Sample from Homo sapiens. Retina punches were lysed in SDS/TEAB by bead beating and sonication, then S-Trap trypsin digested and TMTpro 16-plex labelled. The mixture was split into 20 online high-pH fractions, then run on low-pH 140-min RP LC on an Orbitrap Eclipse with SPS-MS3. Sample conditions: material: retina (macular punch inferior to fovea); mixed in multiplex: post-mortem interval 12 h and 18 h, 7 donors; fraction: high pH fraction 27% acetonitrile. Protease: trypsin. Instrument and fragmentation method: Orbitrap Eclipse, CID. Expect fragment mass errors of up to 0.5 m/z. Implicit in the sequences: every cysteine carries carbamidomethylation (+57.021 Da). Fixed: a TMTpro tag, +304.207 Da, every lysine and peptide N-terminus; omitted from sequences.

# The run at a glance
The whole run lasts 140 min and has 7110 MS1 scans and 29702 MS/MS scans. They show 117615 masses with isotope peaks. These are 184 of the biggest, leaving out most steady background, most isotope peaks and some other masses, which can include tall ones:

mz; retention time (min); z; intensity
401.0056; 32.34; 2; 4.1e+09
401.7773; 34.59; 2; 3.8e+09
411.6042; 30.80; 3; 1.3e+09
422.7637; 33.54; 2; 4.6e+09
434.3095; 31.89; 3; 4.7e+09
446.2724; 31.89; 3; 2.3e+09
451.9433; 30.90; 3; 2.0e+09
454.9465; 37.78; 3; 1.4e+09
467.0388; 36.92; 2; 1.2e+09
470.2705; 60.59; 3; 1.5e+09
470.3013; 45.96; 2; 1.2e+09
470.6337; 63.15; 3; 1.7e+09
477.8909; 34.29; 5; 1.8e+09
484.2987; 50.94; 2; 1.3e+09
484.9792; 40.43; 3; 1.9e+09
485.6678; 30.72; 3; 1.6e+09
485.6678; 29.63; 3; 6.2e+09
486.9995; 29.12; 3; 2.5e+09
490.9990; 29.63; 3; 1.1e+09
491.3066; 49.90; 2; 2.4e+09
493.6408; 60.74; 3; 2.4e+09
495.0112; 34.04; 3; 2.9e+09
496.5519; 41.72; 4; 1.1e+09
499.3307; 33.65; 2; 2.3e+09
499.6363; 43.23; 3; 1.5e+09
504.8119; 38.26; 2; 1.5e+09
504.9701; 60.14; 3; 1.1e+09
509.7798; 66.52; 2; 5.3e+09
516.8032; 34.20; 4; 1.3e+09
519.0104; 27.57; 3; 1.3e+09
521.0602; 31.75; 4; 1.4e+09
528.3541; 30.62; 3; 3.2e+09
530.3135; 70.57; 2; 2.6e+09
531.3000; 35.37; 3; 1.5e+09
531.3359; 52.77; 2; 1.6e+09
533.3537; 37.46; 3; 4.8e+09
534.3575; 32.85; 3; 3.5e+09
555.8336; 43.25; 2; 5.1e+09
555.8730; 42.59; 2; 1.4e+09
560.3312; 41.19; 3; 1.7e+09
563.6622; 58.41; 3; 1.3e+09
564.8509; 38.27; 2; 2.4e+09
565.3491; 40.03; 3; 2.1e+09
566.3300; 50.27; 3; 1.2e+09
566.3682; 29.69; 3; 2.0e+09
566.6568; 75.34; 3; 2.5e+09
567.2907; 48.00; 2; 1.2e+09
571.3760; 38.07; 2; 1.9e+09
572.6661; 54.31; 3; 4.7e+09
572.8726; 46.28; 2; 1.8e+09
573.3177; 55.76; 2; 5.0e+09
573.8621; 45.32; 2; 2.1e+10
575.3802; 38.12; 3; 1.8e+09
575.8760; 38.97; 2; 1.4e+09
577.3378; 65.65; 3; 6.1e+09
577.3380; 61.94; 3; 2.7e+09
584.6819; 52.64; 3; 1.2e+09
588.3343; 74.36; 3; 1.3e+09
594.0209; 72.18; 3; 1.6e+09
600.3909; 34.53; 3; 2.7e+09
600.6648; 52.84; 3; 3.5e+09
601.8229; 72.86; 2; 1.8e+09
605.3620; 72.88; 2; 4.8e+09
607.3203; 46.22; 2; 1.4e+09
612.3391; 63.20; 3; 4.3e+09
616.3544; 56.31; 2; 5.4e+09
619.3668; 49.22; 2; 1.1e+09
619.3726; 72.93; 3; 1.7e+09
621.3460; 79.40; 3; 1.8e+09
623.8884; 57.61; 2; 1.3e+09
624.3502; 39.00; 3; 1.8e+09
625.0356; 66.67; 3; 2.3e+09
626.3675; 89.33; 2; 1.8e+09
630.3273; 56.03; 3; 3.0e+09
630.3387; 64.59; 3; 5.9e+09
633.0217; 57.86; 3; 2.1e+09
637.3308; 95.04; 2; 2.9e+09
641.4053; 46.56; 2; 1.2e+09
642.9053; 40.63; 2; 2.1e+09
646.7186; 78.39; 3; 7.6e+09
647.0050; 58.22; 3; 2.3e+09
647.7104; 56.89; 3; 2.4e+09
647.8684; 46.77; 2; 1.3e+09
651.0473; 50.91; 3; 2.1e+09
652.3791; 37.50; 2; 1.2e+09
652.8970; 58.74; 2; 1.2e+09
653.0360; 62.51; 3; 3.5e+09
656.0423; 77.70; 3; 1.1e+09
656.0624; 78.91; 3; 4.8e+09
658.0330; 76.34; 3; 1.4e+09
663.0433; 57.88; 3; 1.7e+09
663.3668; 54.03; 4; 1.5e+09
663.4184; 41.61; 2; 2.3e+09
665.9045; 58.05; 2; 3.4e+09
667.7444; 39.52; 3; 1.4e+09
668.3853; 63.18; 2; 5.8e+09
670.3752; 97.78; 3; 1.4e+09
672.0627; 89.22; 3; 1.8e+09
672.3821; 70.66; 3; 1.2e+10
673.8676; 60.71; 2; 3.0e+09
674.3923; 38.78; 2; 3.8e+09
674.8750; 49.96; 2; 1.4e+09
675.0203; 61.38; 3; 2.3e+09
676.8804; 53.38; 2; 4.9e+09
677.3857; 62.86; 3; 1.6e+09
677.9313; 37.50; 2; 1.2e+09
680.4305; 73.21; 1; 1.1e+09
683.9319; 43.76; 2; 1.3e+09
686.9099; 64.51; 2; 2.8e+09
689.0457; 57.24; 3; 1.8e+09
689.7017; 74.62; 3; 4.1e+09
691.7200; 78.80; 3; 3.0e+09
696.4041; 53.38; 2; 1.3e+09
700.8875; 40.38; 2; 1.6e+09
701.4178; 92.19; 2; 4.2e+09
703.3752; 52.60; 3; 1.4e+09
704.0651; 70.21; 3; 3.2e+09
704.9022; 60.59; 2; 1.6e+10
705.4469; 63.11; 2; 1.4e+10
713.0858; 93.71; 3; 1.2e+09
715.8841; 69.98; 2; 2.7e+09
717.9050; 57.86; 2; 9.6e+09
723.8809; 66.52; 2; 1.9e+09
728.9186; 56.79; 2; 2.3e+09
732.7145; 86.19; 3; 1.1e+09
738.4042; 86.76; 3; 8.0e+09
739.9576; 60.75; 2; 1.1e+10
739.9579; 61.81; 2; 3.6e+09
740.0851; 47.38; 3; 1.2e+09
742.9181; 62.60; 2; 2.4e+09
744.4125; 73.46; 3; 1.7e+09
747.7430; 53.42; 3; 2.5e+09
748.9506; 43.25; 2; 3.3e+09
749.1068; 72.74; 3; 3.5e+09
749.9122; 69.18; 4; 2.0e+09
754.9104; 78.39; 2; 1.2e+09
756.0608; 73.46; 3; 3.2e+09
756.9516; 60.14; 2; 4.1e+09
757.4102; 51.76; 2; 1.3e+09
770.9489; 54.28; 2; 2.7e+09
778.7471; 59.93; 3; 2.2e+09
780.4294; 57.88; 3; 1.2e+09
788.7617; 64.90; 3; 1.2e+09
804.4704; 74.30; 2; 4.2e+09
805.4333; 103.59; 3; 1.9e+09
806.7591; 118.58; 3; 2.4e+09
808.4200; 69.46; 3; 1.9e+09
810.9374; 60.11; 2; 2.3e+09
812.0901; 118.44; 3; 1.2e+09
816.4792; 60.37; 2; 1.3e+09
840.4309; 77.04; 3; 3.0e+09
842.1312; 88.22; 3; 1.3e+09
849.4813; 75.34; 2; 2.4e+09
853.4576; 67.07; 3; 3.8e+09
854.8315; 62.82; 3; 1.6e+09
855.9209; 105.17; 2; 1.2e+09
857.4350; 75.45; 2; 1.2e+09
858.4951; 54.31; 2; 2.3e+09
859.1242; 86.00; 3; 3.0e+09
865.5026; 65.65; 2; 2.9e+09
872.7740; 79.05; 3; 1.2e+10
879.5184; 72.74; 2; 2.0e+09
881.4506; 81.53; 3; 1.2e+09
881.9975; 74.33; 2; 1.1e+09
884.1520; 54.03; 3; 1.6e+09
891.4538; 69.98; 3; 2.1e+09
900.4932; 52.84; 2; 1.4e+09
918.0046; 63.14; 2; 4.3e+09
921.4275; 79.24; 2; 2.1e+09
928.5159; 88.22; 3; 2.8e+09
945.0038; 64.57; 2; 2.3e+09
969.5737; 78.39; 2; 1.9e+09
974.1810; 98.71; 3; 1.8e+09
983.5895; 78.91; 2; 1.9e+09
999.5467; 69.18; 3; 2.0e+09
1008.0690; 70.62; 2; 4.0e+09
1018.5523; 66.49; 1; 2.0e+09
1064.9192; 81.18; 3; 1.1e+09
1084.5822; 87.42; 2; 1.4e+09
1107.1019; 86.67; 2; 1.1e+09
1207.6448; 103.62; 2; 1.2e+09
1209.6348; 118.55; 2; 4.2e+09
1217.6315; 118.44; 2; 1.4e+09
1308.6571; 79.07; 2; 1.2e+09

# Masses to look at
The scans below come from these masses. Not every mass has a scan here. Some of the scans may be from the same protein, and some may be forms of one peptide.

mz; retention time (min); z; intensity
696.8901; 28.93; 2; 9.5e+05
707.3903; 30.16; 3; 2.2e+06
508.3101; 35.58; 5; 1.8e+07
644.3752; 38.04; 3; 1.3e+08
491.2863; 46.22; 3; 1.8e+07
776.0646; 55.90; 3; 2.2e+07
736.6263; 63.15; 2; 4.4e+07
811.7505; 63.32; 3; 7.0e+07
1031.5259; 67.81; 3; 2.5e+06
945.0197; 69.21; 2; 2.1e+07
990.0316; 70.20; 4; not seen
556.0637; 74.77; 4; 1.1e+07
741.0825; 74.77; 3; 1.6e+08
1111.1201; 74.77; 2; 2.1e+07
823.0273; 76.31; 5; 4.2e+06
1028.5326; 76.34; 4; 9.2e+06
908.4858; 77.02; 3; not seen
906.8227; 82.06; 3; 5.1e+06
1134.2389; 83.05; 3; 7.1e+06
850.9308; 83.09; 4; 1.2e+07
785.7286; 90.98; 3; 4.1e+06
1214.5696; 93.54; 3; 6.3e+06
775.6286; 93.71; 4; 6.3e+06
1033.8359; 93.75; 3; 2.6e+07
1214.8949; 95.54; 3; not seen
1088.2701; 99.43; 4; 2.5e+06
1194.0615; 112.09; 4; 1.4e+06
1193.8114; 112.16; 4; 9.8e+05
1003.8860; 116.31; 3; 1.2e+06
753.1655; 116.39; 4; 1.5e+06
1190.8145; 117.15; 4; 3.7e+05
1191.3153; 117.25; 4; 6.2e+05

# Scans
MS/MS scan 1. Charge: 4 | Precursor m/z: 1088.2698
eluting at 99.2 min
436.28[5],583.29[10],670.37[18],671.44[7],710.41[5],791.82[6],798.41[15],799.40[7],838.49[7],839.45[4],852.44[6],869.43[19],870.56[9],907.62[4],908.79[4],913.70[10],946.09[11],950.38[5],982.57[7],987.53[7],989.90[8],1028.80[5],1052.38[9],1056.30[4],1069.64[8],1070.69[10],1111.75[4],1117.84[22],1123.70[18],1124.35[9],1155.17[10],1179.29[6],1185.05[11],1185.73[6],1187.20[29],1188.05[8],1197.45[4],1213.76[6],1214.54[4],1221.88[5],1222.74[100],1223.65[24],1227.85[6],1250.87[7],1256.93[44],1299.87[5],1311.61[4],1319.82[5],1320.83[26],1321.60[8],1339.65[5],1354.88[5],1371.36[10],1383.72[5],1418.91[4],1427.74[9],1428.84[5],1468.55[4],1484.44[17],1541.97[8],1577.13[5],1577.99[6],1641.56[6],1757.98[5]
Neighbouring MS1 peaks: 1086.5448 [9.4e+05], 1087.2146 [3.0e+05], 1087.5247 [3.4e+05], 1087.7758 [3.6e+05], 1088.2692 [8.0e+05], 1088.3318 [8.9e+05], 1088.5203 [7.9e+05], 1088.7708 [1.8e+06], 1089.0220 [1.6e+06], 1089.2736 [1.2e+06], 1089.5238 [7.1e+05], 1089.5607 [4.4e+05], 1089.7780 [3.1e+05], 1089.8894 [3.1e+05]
Rank 1: EEEEEEEDDDEEEKAPVTLLDAQSLAQSFFNR (99%)
Source protein: Protein phosphatase 1F (PPM1F, P49593)
Matched peaks: y3+ at 436.28; y4+ at 583.29; y5+ at 670.37; y5+ isotope at 671.44; y6+ at 798.41; y6+ isotope at 799.40; y7-NH3+ at 852.44; y7+ at 869.43; y7+ isotope at 870.56; b5+ at 950.38; y8+ at 982.57; y9-NH3+ at 1052.38; y9+ at 1069.64; b14++ at 1187.20; b15++ at 1222.74; b17-H2O++ at 1311.61; b17++ at 1320.83; b18++ at 1371.36; y12+ at 1383.72; b19++ at 1427.74; b20++ at 1484.44; b21++ at 1541.97; b23++ at 1641.56

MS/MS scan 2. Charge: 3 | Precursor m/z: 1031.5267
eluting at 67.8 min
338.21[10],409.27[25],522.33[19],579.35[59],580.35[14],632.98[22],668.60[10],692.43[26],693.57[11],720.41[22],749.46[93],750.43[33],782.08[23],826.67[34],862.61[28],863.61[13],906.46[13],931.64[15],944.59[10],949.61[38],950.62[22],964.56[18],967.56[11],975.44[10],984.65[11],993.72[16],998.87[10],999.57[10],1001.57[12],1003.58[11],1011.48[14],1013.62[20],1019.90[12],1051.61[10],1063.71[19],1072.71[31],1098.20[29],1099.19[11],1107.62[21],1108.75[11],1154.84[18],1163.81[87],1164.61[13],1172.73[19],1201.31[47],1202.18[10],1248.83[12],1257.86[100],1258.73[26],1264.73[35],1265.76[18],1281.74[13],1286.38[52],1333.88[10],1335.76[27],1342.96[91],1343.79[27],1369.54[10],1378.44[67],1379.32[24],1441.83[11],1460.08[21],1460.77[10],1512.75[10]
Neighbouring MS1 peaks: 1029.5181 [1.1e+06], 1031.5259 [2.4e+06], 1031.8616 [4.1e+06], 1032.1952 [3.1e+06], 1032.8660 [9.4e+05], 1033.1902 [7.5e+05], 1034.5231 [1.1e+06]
Rank 1: SQSLSR[Deamidated]SNVASSAACSSASSLGLGLAYR (90%)
Source protein: Alpha-internexin (INA, Q16352)
Matched peaks: y2+ at 338.21; y3+ at 409.27; y4+ at 522.33; y5+ at 579.35; y5+ isotope at 580.35; b9++ at 632.98; b10++ at 668.60; y6+ at 692.43; y6+ isotope at 693.57; b4+ at 720.41; y7+ at 749.46; y7+ isotope at 750.43; b14++ at 826.67; y8+ at 862.61; y8+ isotope at 863.61; y9+ at 949.61; y9+ isotope at 950.62; b6+ or y20++ at 964.56; b17-H2O++ at 984.65; b17++ at 993.72; b7+ at 1051.61; b19-H2O++ at 1063.71; b19++ at 1072.71; y11+ at 1107.62; y11+ isotope at 1108.75; b21-H2O++ at 1163.81; b21++ at 1172.73; b22++ at 1201.31; b23-H2O++ at 1248.83; b23++ at 1257.86; b9+ at 1264.73; b9+ isotope at 1265.76; y13+ at 1281.74; b24++ at 1286.38; b25-H2O++ at 1333.88; b10+ at 1335.76; b25++ at 1342.96; b26++ at 1378.44; y14+ at 1441.83; b27++ at 1460.08; y15+ at 1512.75

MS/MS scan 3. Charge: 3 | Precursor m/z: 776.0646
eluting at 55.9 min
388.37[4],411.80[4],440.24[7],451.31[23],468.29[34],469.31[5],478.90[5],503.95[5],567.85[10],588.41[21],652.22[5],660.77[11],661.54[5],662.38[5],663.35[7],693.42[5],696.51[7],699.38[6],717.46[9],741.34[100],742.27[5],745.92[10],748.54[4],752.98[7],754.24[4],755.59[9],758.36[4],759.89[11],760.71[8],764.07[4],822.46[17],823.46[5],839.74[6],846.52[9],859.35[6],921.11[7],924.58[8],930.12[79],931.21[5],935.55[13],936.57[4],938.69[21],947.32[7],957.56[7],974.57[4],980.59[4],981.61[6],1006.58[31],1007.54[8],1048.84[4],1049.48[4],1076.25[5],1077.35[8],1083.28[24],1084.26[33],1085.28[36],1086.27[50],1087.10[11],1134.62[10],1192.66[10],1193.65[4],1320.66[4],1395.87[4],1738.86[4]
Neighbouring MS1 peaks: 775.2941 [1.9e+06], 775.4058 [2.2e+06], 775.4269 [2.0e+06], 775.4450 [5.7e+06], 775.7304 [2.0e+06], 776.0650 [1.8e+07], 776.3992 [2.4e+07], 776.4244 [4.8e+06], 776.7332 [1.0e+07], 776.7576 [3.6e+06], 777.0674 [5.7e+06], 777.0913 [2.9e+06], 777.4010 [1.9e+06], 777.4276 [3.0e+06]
Rank 1: YPGAELAWCQEEHK (99%)
Source protein: 2-oxoglutarate dehydrogenase-like, mitochondrial (OGDHL, Q9ULD0)
Matched peaks: a1+ at 440.24; y1+ at 451.31; b1+ at 468.29; b1+ isotope at 469.31; b7++ at 503.95; y6++ at 567.85; y2+ at 588.41; y7++ at 660.77; b4+ at 693.42; y8++ at 696.51; y3-H2O+ at 699.38; y3+ at 717.46; b10++ at 741.34; y9++ at 752.98; b5+ at 822.46; b5+ isotope at 823.46; y4+ at 846.52; y13-H2O++ at 921.11; y13++ at 930.12; b6+ at 935.55; b6+ isotope at 936.57; b13++ at 938.69; y5-NH3+ at 957.56; y5+ at 974.57; b7+ at 1006.58; b7+ isotope at 1007.54; y6+ at 1134.62; b8+ at 1192.66; b8+ isotope at 1193.65; y7+ at 1320.66; b12+ at 1738.86

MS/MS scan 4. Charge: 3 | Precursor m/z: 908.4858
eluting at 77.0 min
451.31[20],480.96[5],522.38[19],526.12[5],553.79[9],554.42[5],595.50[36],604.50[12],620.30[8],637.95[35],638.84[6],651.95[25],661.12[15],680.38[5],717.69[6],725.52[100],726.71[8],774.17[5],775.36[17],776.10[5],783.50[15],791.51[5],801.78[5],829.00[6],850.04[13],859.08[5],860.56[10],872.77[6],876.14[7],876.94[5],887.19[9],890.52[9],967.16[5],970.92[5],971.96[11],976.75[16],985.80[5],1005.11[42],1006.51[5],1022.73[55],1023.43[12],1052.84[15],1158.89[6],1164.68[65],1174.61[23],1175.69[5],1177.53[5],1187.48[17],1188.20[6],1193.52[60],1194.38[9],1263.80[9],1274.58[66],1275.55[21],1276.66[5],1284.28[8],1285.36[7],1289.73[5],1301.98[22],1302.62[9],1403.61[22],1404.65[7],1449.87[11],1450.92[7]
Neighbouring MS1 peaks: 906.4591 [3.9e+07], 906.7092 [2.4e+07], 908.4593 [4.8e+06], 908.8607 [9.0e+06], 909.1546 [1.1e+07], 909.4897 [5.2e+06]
Rank 1: VEHLPLLTIEPPSDSSVDLSDR (90%)
Source protein: IQ motif and SEC7 domain-containing protein 1 (IQSEC1, Q6DN90)
Matched peaks: b7++ at 553.79; b8++ at 604.50; y12++ at 637.95; b9++ at 661.12; b10++ at 725.52; b4+ at 783.50; y7+ at 791.51; b15++ at 967.16; y18++ at 970.92; b19++ at 1174.61; y11+ at 1177.53; y12+ at 1274.58; y12+ isotope at 1275.55; y13+ at 1403.61; y13+ isotope at 1404.65; b10+ at 1449.87; b10+ isotope at 1450.92

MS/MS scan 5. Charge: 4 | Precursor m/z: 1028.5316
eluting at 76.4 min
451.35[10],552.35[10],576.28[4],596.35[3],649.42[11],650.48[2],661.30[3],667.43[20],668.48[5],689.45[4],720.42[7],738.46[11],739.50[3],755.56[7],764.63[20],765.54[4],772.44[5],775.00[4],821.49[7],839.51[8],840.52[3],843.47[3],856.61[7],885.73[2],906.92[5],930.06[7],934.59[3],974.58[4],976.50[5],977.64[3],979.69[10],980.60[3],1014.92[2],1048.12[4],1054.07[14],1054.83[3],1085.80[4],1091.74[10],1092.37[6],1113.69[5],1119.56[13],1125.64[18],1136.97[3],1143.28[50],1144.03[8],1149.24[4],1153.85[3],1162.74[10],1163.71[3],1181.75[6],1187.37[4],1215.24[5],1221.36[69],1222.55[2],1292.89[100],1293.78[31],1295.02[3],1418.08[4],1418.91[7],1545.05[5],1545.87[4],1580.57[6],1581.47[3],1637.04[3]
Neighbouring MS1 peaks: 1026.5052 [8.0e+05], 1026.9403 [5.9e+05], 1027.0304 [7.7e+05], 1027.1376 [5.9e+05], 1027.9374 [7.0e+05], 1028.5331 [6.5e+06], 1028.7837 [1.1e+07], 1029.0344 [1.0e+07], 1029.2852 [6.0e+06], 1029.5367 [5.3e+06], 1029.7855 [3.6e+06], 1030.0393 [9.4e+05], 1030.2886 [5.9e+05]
Rank 1: QYPANQGQEVEYFVAGTHPYPPGPGVALTADTK (90%)
Source protein: Pleiotropic regulator 1 (PLRG1, O43660)
Matched peaks: y1+ at 451.35; y2+ at 552.35; b2+ at 596.35; y3-H2O+ at 649.42; y3+ at 667.43; y3+ isotope at 668.48; y4-H2O+ at 720.42; y4+ at 738.46; y4+ isotope at 739.50; y13++ at 764.63; y5-H2O+ at 821.49; y5+ at 839.51; y5+ isotope at 840.52; y6-H2O+ at 934.59; b14++ at 979.69; b18++ or y9-NH3+ at 1162.74; b20++ at 1292.89; b28++ at 1637.04

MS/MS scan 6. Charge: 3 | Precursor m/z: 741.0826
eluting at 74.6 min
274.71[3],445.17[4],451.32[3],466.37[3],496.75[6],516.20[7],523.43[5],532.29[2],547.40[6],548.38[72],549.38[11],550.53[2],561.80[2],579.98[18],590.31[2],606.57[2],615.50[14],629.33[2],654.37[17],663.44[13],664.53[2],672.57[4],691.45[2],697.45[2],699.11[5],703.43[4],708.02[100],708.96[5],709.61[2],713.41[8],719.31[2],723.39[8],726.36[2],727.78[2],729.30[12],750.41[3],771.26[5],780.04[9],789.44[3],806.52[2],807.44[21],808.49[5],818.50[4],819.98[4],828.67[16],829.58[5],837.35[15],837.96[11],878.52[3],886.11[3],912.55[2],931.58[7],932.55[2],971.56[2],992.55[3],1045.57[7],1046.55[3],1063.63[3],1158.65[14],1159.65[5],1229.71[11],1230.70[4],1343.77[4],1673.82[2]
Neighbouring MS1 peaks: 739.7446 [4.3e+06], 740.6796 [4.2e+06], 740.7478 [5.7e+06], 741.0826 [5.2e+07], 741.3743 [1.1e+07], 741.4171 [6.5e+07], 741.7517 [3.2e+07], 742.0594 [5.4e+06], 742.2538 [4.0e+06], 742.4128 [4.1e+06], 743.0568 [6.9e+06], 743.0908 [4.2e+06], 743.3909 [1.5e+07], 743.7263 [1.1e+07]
Rank 1: DGLLDLNIANAGSDPK (99%)
Source protein: Cyclic nucleotide-gated channel alpha-1 (CNGA1, P29973)
Matched peaks: y2++ at 274.71; y1+ at 451.32; y7++ at 496.75; y2+ at 548.38; y2+ isotope at 549.38; b8++ or y9-H2O++ at 579.98; b3+ at 590.31; b9++ at 615.50; y3+ at 663.44; y3+ isotope at 664.53; b10++ at 672.57; b11-H2O++ at 699.11; b4+ at 703.43; b11++ at 708.02; y4+ at 750.41; b13++ at 780.04; y5-H2O+ at 789.44; y5+ at 807.44; y5+ isotope at 808.49; b5+ at 818.50; b14-H2O++ at 828.67; b14++ at 837.35; y6+ at 878.52; b15++ at 886.11; b6+ at 931.58; b6+ isotope at 932.55; y7+ at 992.55; b7+ at 1045.57; y8+ at 1063.63; b8+ at 1158.65; b9+ at 1229.71; b9+ isotope at 1230.70; b10+ at 1343.77; b14+ at 1673.82

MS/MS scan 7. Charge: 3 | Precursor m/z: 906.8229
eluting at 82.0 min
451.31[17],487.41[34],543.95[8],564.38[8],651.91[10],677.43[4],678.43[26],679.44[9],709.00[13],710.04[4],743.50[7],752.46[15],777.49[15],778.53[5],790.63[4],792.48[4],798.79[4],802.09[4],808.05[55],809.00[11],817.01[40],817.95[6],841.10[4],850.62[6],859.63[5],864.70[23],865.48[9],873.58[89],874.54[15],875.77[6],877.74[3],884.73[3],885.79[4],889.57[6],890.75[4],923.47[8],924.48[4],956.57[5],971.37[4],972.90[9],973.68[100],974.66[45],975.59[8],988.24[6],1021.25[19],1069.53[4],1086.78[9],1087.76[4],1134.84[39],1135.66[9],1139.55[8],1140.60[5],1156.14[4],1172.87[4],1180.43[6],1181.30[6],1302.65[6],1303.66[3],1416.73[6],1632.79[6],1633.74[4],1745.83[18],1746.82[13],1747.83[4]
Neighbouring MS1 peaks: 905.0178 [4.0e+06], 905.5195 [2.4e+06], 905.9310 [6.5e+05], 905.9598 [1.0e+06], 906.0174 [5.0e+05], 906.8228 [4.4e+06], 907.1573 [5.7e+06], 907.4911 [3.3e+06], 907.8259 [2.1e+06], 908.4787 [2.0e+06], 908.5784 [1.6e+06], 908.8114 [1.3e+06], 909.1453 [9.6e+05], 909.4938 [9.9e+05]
Rank 1: TTGLDMSEYNSEIPVVNLK (99%)
Source protein: Reticulon-3 (RTN3, O95197)
Matched peaks: y1+ at 451.31; y6++ at 487.41; y7++ at 543.95; y9++ or b9++ at 651.91; b4+ at 677.43; y3+ at 678.43; y3+ isotope at 679.44; b10++ or y10++ at 709.00; b11-H2O++ at 743.50; b11++ at 752.46; y4+ at 777.49; y4+ isotope at 778.53; y11++ at 790.63; b5+ at 792.48; b12-H2O++ at 808.05; b12++ at 817.01; y5-NH3+ at 859.63; b13-H2O++ at 864.70; b13++ at 873.58; y13-H2O++ at 889.57; b6+ at 923.47; b6+ isotope at 924.48; y6-NH3+ at 956.57; b15++ at 971.37; y6+ at 973.68; y6+ isotope at 974.66; b16++ at 1021.25; y7+ at 1086.78; y7+ isotope at 1087.76; b18++ at 1134.84; b8+ at 1139.55; b8+ isotope at 1140.60; b9+ at 1302.65; b9+ isotope at 1303.66; b12+ at 1632.79; b12+ isotope at 1633.74; b13+ at 1745.83; b13+ isotope at 1746.82

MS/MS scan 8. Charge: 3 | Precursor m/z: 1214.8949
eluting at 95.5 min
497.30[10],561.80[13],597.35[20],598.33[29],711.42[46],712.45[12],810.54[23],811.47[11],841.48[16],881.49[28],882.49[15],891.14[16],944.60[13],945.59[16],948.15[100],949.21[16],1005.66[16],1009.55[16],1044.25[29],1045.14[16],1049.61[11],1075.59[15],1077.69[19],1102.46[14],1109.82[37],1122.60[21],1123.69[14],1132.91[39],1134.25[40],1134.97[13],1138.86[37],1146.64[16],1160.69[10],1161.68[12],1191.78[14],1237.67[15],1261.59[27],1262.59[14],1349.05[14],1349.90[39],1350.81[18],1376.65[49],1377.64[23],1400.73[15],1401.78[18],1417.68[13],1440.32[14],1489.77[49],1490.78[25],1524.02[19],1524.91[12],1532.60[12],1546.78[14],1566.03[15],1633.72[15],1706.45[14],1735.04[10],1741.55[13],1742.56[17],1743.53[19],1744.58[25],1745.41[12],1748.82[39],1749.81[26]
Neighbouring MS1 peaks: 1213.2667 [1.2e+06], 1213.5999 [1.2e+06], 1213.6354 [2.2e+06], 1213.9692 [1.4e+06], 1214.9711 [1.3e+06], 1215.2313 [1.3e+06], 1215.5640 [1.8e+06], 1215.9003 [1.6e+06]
Rank 1: YEPFSFADDIGSN[Deamidated]NCGYYDLQAVLTHQGR (85%); YEPFSFADDIGSNN[Deamidated]CGYYDLQAVLTHQGR (10%)
Source protein: Ubiquitin carboxyl-terminal hydrolase 14 (USP14, P54578)
Matched peaks under the best match: y4+ at 497.30; y10++ at 561.80; b2+ at 597.35; y5+ at 598.33; y6+ at 711.42; y6+ isotope at 712.45; y7+ at 810.54; y7+ isotope at 811.47; b4+ at 841.48; y8+ at 881.49; y8+ isotope at 882.49; y15++ at 891.14; y16++ at 948.15; y17++ at 1005.66; y9+ at 1009.55; b6+ at 1075.59; y19++ at 1077.69; y10+ at 1122.60; y10+ isotope at 1123.69; y20++ at 1134.25; b7+ at 1146.64; y21++ at 1191.78; y11+ at 1237.67; b8+ at 1261.59; b8+ isotope at 1262.59; b9+ at 1376.65; b9+ isotope at 1377.64; y12+ at 1400.73; y25++ at 1401.78; b10+ at 1489.77; b10+ isotope at 1490.78; y27++ at 1524.02; b11+ at 1546.78; b27++ at 1706.45; b28++ at 1735.04; b13+ at 1748.82; b13+ isotope at 1749.81

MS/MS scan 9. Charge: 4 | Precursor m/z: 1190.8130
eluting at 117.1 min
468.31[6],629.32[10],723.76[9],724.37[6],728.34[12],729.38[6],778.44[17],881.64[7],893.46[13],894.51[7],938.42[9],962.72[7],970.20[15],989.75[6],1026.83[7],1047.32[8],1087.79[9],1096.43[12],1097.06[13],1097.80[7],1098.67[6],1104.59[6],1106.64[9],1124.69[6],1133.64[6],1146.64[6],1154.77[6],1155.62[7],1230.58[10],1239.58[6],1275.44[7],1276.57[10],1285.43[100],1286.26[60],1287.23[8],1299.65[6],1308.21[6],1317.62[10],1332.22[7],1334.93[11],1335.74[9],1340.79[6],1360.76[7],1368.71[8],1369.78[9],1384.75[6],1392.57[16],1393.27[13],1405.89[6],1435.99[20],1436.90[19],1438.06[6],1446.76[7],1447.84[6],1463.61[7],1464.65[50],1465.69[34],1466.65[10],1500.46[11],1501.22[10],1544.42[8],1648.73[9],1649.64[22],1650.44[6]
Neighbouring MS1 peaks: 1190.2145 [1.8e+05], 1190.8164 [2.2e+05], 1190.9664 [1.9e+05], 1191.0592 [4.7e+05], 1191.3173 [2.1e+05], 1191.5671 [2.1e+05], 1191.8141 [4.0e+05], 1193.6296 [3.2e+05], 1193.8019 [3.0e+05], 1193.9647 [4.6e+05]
Rank 1: YPEEDYESFPLSESDVPLFCLPMGATIECWDPETK (99%)
Source protein: DENN domain-containing protein 4C (DENND4C, Q5VZ89)
Matched peaks: b1+ at 468.31; y4+ at 778.44; y5+ at 893.46; y5+ isotope at 894.51; b5+ at 938.42; y14++ at 970.20; y16++ at 1106.64; b7+ at 1230.58; y7+ at 1239.58; y19-NH3++ or y19-H2O++ at 1276.57; y19++ at 1285.43; b8-H2O+ at 1299.65; b8+ at 1317.62; y20++ at 1334.93; y8+ at 1368.71; y21++ at 1392.57; y22++ at 1435.99; y9-H2O+ at 1463.61; b9+ at 1464.65; b9+ isotope at 1465.69; y23++ at 1500.46; y26++ at 1648.73

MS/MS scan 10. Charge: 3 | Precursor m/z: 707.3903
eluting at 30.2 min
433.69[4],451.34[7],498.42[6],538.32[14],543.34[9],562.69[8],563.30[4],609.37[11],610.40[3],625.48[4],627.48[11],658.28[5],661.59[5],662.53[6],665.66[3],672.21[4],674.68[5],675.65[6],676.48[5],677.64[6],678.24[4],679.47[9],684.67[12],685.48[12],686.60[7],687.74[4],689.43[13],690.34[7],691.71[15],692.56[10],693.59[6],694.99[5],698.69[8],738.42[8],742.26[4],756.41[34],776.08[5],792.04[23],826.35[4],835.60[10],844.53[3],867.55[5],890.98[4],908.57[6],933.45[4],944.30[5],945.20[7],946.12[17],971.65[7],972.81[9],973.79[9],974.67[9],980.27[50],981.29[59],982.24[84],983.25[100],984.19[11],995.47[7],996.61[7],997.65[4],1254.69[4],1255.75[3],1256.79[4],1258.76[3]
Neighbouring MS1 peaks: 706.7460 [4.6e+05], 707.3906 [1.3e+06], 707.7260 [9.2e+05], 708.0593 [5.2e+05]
Rank 1: KEEEEEEASK (99%)
Source protein: Alpha-internexin (INA, Q16352)
Matched peaks: y1+ at 451.34; y2+ at 538.32; y3+ at 609.37; y3+ isotope at 610.40; b5++ at 627.48; b6++ at 691.71; y4+ at 738.42; b7++ at 756.41; b8++ at 792.04; b9++ at 835.60; y5+ at 867.55; b3+ at 995.47; y6+ at 996.61; y6+ isotope at 997.65; y8+ at 1254.69; y8+ isotope at 1255.75

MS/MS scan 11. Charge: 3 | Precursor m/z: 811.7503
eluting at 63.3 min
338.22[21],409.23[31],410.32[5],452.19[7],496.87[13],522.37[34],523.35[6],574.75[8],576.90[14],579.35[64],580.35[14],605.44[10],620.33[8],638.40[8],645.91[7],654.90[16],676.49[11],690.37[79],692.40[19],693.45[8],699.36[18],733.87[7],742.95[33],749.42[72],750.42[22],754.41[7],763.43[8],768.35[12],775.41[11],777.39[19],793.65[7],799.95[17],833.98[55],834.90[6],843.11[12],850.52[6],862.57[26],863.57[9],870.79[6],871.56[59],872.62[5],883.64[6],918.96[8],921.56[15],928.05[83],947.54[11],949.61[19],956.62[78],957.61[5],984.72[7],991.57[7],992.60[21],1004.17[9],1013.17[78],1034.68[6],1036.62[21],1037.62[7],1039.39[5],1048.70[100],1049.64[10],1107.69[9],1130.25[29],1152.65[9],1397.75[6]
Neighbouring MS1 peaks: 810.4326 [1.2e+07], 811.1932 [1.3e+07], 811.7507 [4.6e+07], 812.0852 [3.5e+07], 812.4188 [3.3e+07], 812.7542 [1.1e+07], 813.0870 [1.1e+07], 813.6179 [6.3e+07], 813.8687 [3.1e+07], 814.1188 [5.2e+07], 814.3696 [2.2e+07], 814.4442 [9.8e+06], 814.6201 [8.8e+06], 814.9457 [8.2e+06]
Against scan 2, this peptide measures about 659.33 Da lighter. The peaks in common include scan 2's y3+, y4+, y5+, y6+, y7+, y8+, y9+ and y11+. Shifted by that mass, divided by the ion's charge: that scan's b9+ to 605.44 (b3+ here), b10+ to 676.49 (b4+ here), b14++ to 496.87 (b8++ here), b19++ to 742.95 (b13++ here), b21++ to 843.11 (b15++ here).
Rank 1: SNVASSAACSSASSLGLGLAYR (99%)
Source protein: Alpha-internexin (INA, Q16352)
Matched peaks: y2+ at 338.22; y3+ at 409.23; y3+ isotope at 410.32; b8++ at 496.87; y4+ at 522.37; y4+ isotope at 523.35; b9++ at 576.90; y5+ at 579.35; y5+ isotope at 580.35; b3+ at 605.44; b10++ at 620.33; b11-H2O++ at 654.90; b4+ at 676.49; b12-H2O++ at 690.37; y6+ at 692.40; y6+ isotope at 693.45; b12++ at 699.36; b13-H2O++ at 733.87; b13++ at 742.95; y7+ at 749.42; y7+ isotope at 750.42; b5+ at 763.43; b14-H2O++ at 777.39; b15-H2O++ at 833.98; b15++ at 843.11; b6+ at 850.52; y8+ at 862.57; y8+ isotope at 863.57; b16++ at 871.56; b17-H2O++ at 918.96; b7+ at 921.56; b17++ at 928.05; b18-H2O++ at 947.54; y9+ at 949.61; b18++ at 956.62; b8+ at 992.60; b19-H2O++ at 1004.17; b19++ at 1013.17; y10+ at 1036.62; y10+ isotope at 1037.62; b20++ at 1048.70; y11+ at 1107.69; b21++ at 1130.25; b9+ at 1152.65; b12+ at 1397.75

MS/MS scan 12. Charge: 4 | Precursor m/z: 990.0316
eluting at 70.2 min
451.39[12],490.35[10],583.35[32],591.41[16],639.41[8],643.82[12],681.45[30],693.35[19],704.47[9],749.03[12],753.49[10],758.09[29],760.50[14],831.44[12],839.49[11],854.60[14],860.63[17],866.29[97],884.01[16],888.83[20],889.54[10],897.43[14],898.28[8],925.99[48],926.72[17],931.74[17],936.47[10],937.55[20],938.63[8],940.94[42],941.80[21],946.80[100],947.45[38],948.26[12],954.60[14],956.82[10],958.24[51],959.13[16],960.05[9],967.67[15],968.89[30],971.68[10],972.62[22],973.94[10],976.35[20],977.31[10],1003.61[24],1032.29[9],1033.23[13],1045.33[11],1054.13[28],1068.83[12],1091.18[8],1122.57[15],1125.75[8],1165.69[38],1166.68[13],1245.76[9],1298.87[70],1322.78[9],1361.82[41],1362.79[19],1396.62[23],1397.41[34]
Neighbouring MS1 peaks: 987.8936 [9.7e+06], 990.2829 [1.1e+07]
Rank 1: STGDWAEASLQQENAITGKPVPDSLNSTK (99%)
Source protein: Reticulon-3 (RTN3, O95197)
Matched peaks: y1+ at 451.39; y8++ at 583.35; y3+ at 639.41; y10++ at 681.45; y4+ at 753.49; y5+ at 866.29; y12++ at 925.99; b15++ at 946.80; b16++ at 1003.61; y14++ at 1033.23; b17++ at 1054.13; y15++ or y7+ at 1068.83; b8+ at 1122.57; y16++ at 1125.75; y8+ at 1165.69; y8+ isotope at 1166.68; b19++ at 1298.87; b10+ at 1322.78; y10+ at 1361.82; y10+ isotope at 1362.79

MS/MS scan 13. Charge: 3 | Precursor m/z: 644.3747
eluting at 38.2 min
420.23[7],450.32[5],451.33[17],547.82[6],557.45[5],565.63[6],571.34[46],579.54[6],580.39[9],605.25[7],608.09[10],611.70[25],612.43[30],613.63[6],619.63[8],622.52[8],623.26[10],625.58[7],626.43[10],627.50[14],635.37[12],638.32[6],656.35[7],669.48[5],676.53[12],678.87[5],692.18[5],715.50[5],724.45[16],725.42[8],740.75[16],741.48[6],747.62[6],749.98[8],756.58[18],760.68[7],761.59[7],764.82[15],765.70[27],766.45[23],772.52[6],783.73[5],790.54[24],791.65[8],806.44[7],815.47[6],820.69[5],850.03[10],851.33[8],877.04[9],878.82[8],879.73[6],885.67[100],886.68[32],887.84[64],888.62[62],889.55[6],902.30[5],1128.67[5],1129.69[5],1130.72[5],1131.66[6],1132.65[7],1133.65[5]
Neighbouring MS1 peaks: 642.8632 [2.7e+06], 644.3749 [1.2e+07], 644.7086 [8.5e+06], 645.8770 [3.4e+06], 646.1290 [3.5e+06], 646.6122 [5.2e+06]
Rank 1: DCPIKEEK (99%)
Source protein: Tyrosine-protein phosphatase non-receptor type 1 (PTPN1, P18031)
Matched peaks: b1+ at 420.23; y1+ at 451.33; y4++ at 571.34; y2+ or b2+ at 580.39; y6++ or b6++ at 676.53; y7++ at 756.58; b4+ at 790.54; b4+ isotope at 791.65

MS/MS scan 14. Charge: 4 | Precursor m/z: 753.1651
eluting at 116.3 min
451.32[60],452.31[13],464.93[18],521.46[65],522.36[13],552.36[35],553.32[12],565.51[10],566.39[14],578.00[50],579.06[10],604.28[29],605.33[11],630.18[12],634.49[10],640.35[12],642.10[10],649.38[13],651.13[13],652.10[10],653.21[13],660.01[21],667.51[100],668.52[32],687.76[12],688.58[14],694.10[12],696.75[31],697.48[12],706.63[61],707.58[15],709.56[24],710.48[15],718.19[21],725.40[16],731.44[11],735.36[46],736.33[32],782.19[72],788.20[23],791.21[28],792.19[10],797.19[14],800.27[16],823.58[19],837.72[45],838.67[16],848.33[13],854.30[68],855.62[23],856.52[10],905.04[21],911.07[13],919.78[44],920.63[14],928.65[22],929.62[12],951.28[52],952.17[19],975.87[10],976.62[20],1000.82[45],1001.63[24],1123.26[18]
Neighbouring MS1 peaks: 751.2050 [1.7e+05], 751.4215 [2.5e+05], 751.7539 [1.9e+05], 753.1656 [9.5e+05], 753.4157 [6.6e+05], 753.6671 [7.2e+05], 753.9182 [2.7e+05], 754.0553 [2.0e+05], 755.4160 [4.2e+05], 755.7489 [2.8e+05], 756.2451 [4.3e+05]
Rank 1: NNAPVQILQEYVNLVEDVDTK (90%)
Source protein: Spermatogenesis-defective protein 39 homolog (VIPAS39, Q9H9C1)
Matched peaks: y1+ at 451.32; y1+ isotope at 452.31; y2+ at 552.36; y2+ isotope at 553.32; b3+ at 604.28; b3+ isotope at 605.33; y3-H2O+ at 649.38; y3+ at 667.51; y3+ isotope at 668.52; b10++ at 706.63; b11++ at 788.20; y11++ or b5+ at 800.27; b12++ at 837.72; y13++ or b6+ at 928.65; b14++ at 951.28; b15++ at 1000.82

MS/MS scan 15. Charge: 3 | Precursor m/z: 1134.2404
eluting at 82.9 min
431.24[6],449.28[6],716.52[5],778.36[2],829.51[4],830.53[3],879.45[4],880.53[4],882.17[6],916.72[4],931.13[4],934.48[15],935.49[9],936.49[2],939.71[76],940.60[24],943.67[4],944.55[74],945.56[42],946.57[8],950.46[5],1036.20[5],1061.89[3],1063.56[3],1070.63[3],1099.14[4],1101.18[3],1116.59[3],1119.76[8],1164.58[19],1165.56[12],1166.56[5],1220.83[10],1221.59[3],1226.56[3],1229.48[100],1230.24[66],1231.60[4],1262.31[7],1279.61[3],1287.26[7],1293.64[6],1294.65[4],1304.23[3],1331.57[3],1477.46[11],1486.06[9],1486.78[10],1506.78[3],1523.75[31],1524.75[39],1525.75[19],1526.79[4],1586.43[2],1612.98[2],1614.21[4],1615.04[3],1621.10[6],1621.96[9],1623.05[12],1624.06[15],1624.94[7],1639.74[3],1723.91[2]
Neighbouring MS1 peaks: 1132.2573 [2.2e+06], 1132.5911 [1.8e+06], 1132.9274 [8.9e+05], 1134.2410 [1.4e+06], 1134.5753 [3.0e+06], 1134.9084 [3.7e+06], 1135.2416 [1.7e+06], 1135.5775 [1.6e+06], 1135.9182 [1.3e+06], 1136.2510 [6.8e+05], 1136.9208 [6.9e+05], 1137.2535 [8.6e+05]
Rank 1: GSPGLLDPCEKDPFDTLATMTDQQR (99%)
Source protein: Zinc finger RNA-binding protein (ZFR, Q96KR1)
Matched peaks: b2+ at 449.28; b5+ at 716.52; y6+ at 778.36; b6+ at 829.51; y7+ at 879.45; b11++ at 882.17; b12++ at 939.71; b7+ at 944.55; b7+ isotope at 945.56; y8+ at 950.46; y15++ at 1036.20; y9+ at 1063.56; y10+ at 1164.58; y10+ isotope at 1165.56; y18++ at 1229.48; y11+ at 1279.61; b22++ at 1486.06; y13+ at 1523.75

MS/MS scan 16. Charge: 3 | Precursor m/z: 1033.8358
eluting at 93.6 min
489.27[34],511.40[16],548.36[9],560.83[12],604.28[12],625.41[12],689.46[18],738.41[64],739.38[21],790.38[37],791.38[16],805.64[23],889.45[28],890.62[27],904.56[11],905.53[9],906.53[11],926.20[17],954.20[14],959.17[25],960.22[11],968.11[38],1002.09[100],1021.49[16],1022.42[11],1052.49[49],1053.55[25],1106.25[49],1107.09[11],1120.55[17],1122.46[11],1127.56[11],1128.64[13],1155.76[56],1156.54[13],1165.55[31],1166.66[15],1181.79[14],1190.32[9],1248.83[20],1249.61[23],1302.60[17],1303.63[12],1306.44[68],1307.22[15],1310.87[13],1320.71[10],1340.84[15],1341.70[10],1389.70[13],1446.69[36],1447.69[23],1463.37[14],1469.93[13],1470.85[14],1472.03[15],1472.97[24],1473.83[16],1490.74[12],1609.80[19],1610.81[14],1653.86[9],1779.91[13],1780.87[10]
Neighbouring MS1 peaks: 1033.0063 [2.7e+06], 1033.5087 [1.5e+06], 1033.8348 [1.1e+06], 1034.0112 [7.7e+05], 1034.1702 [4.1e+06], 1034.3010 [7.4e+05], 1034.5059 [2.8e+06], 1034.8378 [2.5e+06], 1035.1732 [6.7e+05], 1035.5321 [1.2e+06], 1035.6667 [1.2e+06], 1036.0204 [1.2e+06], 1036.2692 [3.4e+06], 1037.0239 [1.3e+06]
Rank 1: DGFNPADVEAGLYGSHLYVWDWQR (99%)
Source protein: Methanethiol oxidase (SELENBP1, Q13228)
Matched peaks: y3+ at 489.27; b7++ at 511.40; y4+ at 604.28; b9++ at 625.41; b11++ at 689.46; b4+ at 738.41; b4+ isotope at 739.38; y5+ at 790.38; y5+ isotope at 791.38; y12++ at 805.64; y6+ at 889.45; b6+ at 906.53; y15++ at 926.20; b16-H2O++ at 959.17; b16++ at 968.11; b7+ at 1021.49; b7+ isotope at 1022.42; y7+ at 1052.49; y7+ isotope at 1053.55; b18++ at 1106.25; b8+ at 1120.55; b19++ at 1155.76; y8+ at 1165.55; y8+ isotope at 1166.66; y20++ at 1181.79; b20++ at 1248.83; b9+ at 1249.61; y9+ at 1302.60; b21++ at 1306.44; b10+ at 1320.71; y23++ at 1340.84; y10+ at 1389.70; y11+ at 1446.69; y11+ isotope at 1447.69; b23++ at 1463.37; b12+ at 1490.74; y12+ at 1609.80; y12+ isotope at 1610.81; b13+ at 1653.86; y14+ at 1779.91; y14+ isotope at 1780.87

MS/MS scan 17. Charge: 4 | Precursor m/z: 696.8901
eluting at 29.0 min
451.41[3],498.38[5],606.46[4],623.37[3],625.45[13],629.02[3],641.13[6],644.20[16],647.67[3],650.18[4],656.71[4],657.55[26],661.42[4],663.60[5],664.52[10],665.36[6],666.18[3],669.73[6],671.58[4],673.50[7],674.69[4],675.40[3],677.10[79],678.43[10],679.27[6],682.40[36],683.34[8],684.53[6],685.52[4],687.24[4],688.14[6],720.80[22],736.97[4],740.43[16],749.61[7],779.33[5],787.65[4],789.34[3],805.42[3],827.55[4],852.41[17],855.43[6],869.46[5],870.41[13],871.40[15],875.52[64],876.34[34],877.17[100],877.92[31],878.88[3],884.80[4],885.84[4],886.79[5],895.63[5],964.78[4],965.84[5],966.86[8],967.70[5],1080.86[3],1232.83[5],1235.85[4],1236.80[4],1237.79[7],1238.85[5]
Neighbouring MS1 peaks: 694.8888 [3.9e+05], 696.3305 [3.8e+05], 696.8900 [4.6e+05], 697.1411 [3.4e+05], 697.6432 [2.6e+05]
Rank 1: KEESETANKN[Deamidated]DSSK (90%); KEESETAN[Deamidated]KNDSSK (10%)
Source protein: DNA topoisomerase 2-beta (TOP2B, Q02880)
Matched peaks under the best match: y1+ at 451.41; y3+ at 625.45; b9+++ or y6++ at 644.20; b10+++ at 682.40; b11+++ at 720.80; y8++ at 736.97; y4+ at 740.43; y9++ at 787.65; y10++ at 852.41; y5+ at 855.43; y11++ at 895.63

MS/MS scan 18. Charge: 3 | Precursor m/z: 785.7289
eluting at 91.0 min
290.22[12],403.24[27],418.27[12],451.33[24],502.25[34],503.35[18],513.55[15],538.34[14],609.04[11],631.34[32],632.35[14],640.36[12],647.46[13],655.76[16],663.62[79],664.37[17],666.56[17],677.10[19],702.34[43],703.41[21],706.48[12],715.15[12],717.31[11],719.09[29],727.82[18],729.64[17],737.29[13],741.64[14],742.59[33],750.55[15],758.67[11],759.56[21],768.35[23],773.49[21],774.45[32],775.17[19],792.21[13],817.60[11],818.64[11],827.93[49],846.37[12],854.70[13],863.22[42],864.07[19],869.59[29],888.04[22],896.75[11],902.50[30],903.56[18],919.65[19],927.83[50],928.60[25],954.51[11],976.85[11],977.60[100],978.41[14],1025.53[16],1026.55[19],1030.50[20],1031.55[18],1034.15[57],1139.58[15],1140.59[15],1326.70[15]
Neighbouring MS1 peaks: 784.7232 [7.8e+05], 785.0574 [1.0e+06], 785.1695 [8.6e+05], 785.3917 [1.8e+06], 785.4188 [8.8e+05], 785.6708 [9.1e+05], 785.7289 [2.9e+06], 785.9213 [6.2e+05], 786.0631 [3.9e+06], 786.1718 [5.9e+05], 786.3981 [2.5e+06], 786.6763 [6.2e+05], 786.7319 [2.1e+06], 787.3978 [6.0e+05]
Rank 1: LGTACFANWQEAAEVLDR (99%)
Source protein: Nucleoredoxin-like protein 1 (NXNL1, Q96CM4)
Matched peaks: y2+ at 290.22; y3+ at 403.24; b1+ at 418.27; y4+ at 502.25; y10++ at 609.04; y5+ at 631.34; y5+ isotope at 632.35; b4+ at 647.46; b9++ at 663.62; y6+ at 702.34; y6+ isotope at 703.41; b10++ at 727.82; y7+ at 773.49; y13++ at 775.17; b11++ at 792.21; b13++ at 863.22; y8+ at 902.50; y8+ isotope at 903.56; b14++ at 927.83; b6+ at 954.51; b7+ at 1025.53; y9+ at 1030.50; b8+ at 1139.58

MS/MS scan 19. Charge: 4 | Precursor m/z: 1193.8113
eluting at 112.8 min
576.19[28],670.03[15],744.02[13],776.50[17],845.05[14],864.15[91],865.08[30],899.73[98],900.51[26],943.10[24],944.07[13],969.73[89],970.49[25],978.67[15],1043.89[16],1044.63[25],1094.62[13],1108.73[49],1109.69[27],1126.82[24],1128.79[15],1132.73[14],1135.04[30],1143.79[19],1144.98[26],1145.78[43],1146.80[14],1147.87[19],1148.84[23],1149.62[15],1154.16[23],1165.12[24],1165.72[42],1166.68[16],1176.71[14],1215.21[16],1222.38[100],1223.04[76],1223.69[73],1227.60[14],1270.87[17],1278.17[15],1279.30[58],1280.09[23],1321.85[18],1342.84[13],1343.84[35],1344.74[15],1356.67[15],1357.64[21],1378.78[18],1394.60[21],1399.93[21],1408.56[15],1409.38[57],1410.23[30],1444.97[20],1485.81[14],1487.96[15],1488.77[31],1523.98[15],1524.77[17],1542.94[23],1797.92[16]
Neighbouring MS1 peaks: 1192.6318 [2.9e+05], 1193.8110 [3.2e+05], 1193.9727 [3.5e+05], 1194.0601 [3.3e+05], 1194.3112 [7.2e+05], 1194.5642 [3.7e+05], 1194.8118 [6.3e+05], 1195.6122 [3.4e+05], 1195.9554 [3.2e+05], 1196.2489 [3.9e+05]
Rank 1: TVFVEDMTEEQLASAMELPCGLTNLGNTCYMNATVQCIR at M+1 (85%)
Source protein: Ubiquitin carboxyl-terminal hydrolase 14 (USP14, P54578)
Matched peaks: y4+ at 576.19; y6+ at 776.50; b12++ at 864.15; b13++ at 899.73; b17++ or b7-H2O+ at 1108.73; y21++ at 1222.38; b8+ at 1227.60; b9+ at 1356.67; b22++ at 1378.78; y24++ at 1408.56; b10+ at 1485.81; y26++ at 1487.96; b25++ at 1542.94; b13+ at 1797.92

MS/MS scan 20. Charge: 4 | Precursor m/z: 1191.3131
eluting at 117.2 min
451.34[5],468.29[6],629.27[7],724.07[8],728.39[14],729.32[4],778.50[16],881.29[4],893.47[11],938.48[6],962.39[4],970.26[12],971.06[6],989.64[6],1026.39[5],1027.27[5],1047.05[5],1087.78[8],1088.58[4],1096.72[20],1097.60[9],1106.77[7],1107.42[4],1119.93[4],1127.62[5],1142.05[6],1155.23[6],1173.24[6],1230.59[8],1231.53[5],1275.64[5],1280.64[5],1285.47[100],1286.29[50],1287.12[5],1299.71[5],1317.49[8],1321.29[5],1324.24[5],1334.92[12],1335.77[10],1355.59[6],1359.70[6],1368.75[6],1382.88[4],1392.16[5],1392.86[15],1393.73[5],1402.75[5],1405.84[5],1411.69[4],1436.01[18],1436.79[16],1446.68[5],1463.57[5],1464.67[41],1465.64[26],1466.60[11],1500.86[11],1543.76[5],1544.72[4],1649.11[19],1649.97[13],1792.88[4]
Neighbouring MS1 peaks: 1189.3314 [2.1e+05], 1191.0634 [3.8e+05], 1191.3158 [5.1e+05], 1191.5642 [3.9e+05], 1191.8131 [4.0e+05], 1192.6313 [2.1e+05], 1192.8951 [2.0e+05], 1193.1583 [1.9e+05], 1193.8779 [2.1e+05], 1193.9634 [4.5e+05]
Rank 1: YPEEDYESFPLSESDVPLFCLPMGATIECWDPETK at M+2 (99%)
Source protein: DENN domain-containing protein 4C (DENND4C, Q5VZ89)
Matched peaks: y1+ at 451.34; b1+ at 468.29; y4+ at 778.50; y5+ at 893.47; b5+ at 938.48; y14++ at 970.26; b16++ at 1096.72; b7+ at 1230.59; b7+ isotope at 1231.53; y19++ at 1285.47; b8+ at 1317.49; y20++ at 1334.92; y8+ at 1368.75; y21++ at 1392.16; b21-H2O++ at 1402.75; b21++ at 1411.69; y22++ at 1436.01; b9-H2O+ at 1446.68; b9+ at 1464.67; b9+ isotope at 1465.64; y26++ at 1649.11

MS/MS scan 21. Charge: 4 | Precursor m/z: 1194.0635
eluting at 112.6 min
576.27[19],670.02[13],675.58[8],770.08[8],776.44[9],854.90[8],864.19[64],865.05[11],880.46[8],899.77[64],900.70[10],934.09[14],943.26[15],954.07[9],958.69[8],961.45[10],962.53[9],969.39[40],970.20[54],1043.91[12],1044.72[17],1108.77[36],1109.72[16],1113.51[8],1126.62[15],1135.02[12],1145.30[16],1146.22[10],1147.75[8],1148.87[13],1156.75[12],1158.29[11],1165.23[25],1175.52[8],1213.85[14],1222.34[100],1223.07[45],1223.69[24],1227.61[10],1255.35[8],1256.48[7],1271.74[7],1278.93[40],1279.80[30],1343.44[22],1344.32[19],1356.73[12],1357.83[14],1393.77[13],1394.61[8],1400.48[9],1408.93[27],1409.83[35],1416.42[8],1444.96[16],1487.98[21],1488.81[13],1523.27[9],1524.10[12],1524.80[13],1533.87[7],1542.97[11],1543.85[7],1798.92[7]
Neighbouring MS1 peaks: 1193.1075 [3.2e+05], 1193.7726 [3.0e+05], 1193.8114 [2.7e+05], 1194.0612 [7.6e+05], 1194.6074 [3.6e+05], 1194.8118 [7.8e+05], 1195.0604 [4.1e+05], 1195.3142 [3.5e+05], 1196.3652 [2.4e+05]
Rank 1: TVFVEDMTEEQLASAMELPCGLTNLGNTCYMNATVQCIR at M+2 (85%)
Source protein: Ubiquitin carboxyl-terminal hydrolase 14 (USP14, P54578)
Matched peaks: y4+ at 576.27; y5+ at 675.58; y6+ at 776.44; b12++ at 864.19; b5+ at 880.46; b13++ at 899.77; y8+ at 961.45; b17++ at 1108.77; b7+ at 1126.62; b19++ at 1213.85; y21++ at 1222.34; b8+ at 1227.61; y10+ at 1255.35; y10+ isotope at 1256.48; y22++ at 1278.93; y23++ at 1343.44; b9+ at 1356.73; y24++ at 1408.93; y26++ at 1487.98; y27++ at 1523.27; b25-H2O++ at 1533.87; b25++ at 1542.97

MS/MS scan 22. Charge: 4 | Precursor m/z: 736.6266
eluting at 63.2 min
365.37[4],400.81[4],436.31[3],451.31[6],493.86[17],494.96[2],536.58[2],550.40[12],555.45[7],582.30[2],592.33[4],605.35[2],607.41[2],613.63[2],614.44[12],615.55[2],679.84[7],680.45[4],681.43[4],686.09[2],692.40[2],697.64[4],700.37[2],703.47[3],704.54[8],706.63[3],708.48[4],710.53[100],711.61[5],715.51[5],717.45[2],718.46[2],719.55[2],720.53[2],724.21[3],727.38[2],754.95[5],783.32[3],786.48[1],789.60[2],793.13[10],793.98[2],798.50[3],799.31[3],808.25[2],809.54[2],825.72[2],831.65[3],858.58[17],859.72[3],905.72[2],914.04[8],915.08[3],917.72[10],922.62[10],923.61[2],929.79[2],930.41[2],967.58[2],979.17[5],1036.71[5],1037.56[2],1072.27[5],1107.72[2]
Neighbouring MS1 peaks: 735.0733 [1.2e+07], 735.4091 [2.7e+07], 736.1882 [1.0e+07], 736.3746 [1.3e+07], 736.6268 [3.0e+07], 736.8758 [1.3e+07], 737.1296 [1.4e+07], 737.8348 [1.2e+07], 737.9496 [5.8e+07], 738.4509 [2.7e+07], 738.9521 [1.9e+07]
Rank 1: ASEHAADIQMVNFDYHQMVK at M+1 (99%)
Source protein: Synaptojanin-1 (SYNJ1, O43426)
Matched peaks: y1+ at 451.31; b7++ at 493.86; y2+ at 550.40; b3+ at 592.33; b9++ at 614.44; b10++ at 679.84; y10++ at 793.13; y11++ at 858.58; b14++ at 917.72; y12++ at 922.62; y13++ at 979.17; y14++ at 1036.71; y15++ at 1072.27

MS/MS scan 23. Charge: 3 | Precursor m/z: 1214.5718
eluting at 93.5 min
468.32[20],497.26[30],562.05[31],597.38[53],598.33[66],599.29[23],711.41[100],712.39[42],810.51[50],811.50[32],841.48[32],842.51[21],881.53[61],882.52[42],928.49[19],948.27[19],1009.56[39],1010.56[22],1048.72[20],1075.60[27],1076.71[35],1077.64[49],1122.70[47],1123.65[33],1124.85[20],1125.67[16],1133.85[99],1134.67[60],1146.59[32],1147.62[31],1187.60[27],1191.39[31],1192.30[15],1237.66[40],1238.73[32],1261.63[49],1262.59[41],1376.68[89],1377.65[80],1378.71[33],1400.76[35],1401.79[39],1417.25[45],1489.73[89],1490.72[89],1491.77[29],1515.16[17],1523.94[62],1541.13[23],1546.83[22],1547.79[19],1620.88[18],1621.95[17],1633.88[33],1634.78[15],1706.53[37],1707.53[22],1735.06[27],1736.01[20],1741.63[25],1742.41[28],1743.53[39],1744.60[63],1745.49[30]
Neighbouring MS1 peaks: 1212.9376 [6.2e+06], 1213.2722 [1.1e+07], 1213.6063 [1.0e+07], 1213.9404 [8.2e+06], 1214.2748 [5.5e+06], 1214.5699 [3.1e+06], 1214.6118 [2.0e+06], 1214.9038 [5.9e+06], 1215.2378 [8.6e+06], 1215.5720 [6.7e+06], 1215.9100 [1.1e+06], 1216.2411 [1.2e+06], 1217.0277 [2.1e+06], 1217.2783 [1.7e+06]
Against scan 8, the neutral mass is about 0.97 Da lighter. The peaks in common include scan 8's y9+, y10+, y10++, y11+, y12+, y16++, y20++ and y21++.
Rank 1: YEPFSFADDIGSNNCGYYDLQAVLTHQGR (99%)
Source protein: Ubiquitin carboxyl-terminal hydrolase 14 (USP14, P54578)
Matched peaks: b1+ at 468.32; y4+ at 497.26; y10++ at 562.05; b2+ at 597.38; y5+ at 598.33; y5+ isotope at 599.29; y6+ at 711.41; y6+ isotope at 712.39; y7+ at 810.51; y7+ isotope at 811.50; b4+ at 841.48; b4+ isotope at 842.51; y8+ at 881.53; y8+ isotope at 882.52; b5+ at 928.49; y16++ at 948.27; y9+ at 1009.56; y9+ isotope at 1010.56; y18++ at 1048.72; b6+ at 1075.60; y10+ at 1122.70; y10+ isotope at 1123.65; y20++ at 1133.85; b7+ at 1146.59; y21++ at 1191.39; y11+ at 1237.66; y11+ isotope at 1238.73; b8+ at 1261.63; b8+ isotope at 1262.59; b9+ at 1376.68; b9+ isotope at 1377.65; y12+ at 1400.76; b10+ at 1489.73; b10+ isotope at 1490.72; b11+ or y13-NH3+ at 1546.83; y14+ at 1620.88; y14+ isotope at 1621.95; b12+ at 1633.88; b12+ isotope at 1634.78

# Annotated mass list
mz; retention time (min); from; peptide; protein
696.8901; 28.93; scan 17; KEESETANKN[Deamidated]DSSK (site uncertain); TOP2B
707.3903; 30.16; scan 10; KEEEEEEASK; INA
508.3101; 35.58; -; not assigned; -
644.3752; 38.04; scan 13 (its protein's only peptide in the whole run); DCPIKEEK; PTPN1 (rests on one peptide)
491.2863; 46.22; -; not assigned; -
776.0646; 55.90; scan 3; YPGAELAWCQEEHK; OGDHL
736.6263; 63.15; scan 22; ASEHAADIQMVNFDYHQMVK at M+1; SYNJ1
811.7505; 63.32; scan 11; SNVASSAACSSASSLGLGLAYR; INA
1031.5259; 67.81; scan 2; SQSLSR[Deamidated]SNVASSAACSSASSLGLGLAYR; INA
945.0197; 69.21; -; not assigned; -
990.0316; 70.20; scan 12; STGDWAEASLQQENAITGKPVPDSLNSTK; RTN3
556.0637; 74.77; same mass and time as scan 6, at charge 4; DGLLDLNIANAGSDPK; CNGA1
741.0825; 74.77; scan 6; DGLLDLNIANAGSDPK; CNGA1
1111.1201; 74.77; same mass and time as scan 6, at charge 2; DGLLDLNIANAGSDPK; CNGA1
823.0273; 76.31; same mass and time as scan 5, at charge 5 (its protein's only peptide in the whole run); QYPANQGQEVEYFVAGTHPYPPGPGVALTADTK; PLRG1 (rests on one peptide)
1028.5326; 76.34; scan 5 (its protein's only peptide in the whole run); QYPANQGQEVEYFVAGTHPYPPGPGVALTADTK; PLRG1 (rests on one peptide)
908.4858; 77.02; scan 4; VEHLPLLTIEPPSDSSVDLSDR; IQSEC1
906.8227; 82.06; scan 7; TTGLDMSEYNSEIPVVNLK; RTN3
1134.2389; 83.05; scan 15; GSPGLLDPCEKDPFDTLATMTDQQR; ZFR
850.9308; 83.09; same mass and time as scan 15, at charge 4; GSPGLLDPCEKDPFDTLATMTDQQR; ZFR
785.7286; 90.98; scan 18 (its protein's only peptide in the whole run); LGTACFANWQEAAEVLDR; NXNL1 (rests on one peptide)
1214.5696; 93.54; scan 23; YEPFSFADDIGSNNCGYYDLQAVLTHQGR; USP14
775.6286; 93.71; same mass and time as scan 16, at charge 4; DGFNPADVEAGLYGSHLYVWDWQR; SELENBP1
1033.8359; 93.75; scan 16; DGFNPADVEAGLYGSHLYVWDWQR; SELENBP1
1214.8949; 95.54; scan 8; YEPFSFADDIGSN[Deamidated]NCGYYDLQAVLTHQGR (site uncertain); USP14
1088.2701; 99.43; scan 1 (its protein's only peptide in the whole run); EEEEEEEDDDEEEKAPVTLLDAQSLAQSFFNR; PPM1F (rests on one peptide)
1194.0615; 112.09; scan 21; TVFVEDMTEEQLASAMELPCGLTNLGNTCYMNATVQCIR at M+2; USP14
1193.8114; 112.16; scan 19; TVFVEDMTEEQLASAMELPCGLTNLGNTCYMNATVQCIR at M+1; USP14
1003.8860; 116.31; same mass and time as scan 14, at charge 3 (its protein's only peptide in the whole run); NNAPVQILQEYVNLVEDVDTK; VIPAS39 (rests on one peptide)
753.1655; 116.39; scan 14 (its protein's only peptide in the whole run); NNAPVQILQEYVNLVEDVDTK; VIPAS39 (rests on one peptide)
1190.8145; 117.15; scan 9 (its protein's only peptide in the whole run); YPEEDYESFPLSESDVPLFCLPMGATIECWDPETK; DENND4C (rests on one peptide)
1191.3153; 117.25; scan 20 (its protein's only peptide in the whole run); YPEEDYESFPLSESDVPLFCLPMGATIECWDPETK at M+2; DENND4C (rests on one peptide)

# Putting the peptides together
- Scans 2, 10 and 11: 3 peptides of Alpha-internexin (INA, Q16352). These scans cover residues 40-67 and 448-457 of its 499 residues.
- Scans 7 and 12: 2 peptides of Reticulon-3 (RTN3, O95197). These scans cover residues 362-380 and 401-429 of its 1032 residues.
- Scans 8, 19, 21 and 23: 2 peptides of Ubiquitin carboxyl-terminal hydrolase 14 (USP14, P54578). These scans cover residues 86-124 and 401-429 of its 494 residues.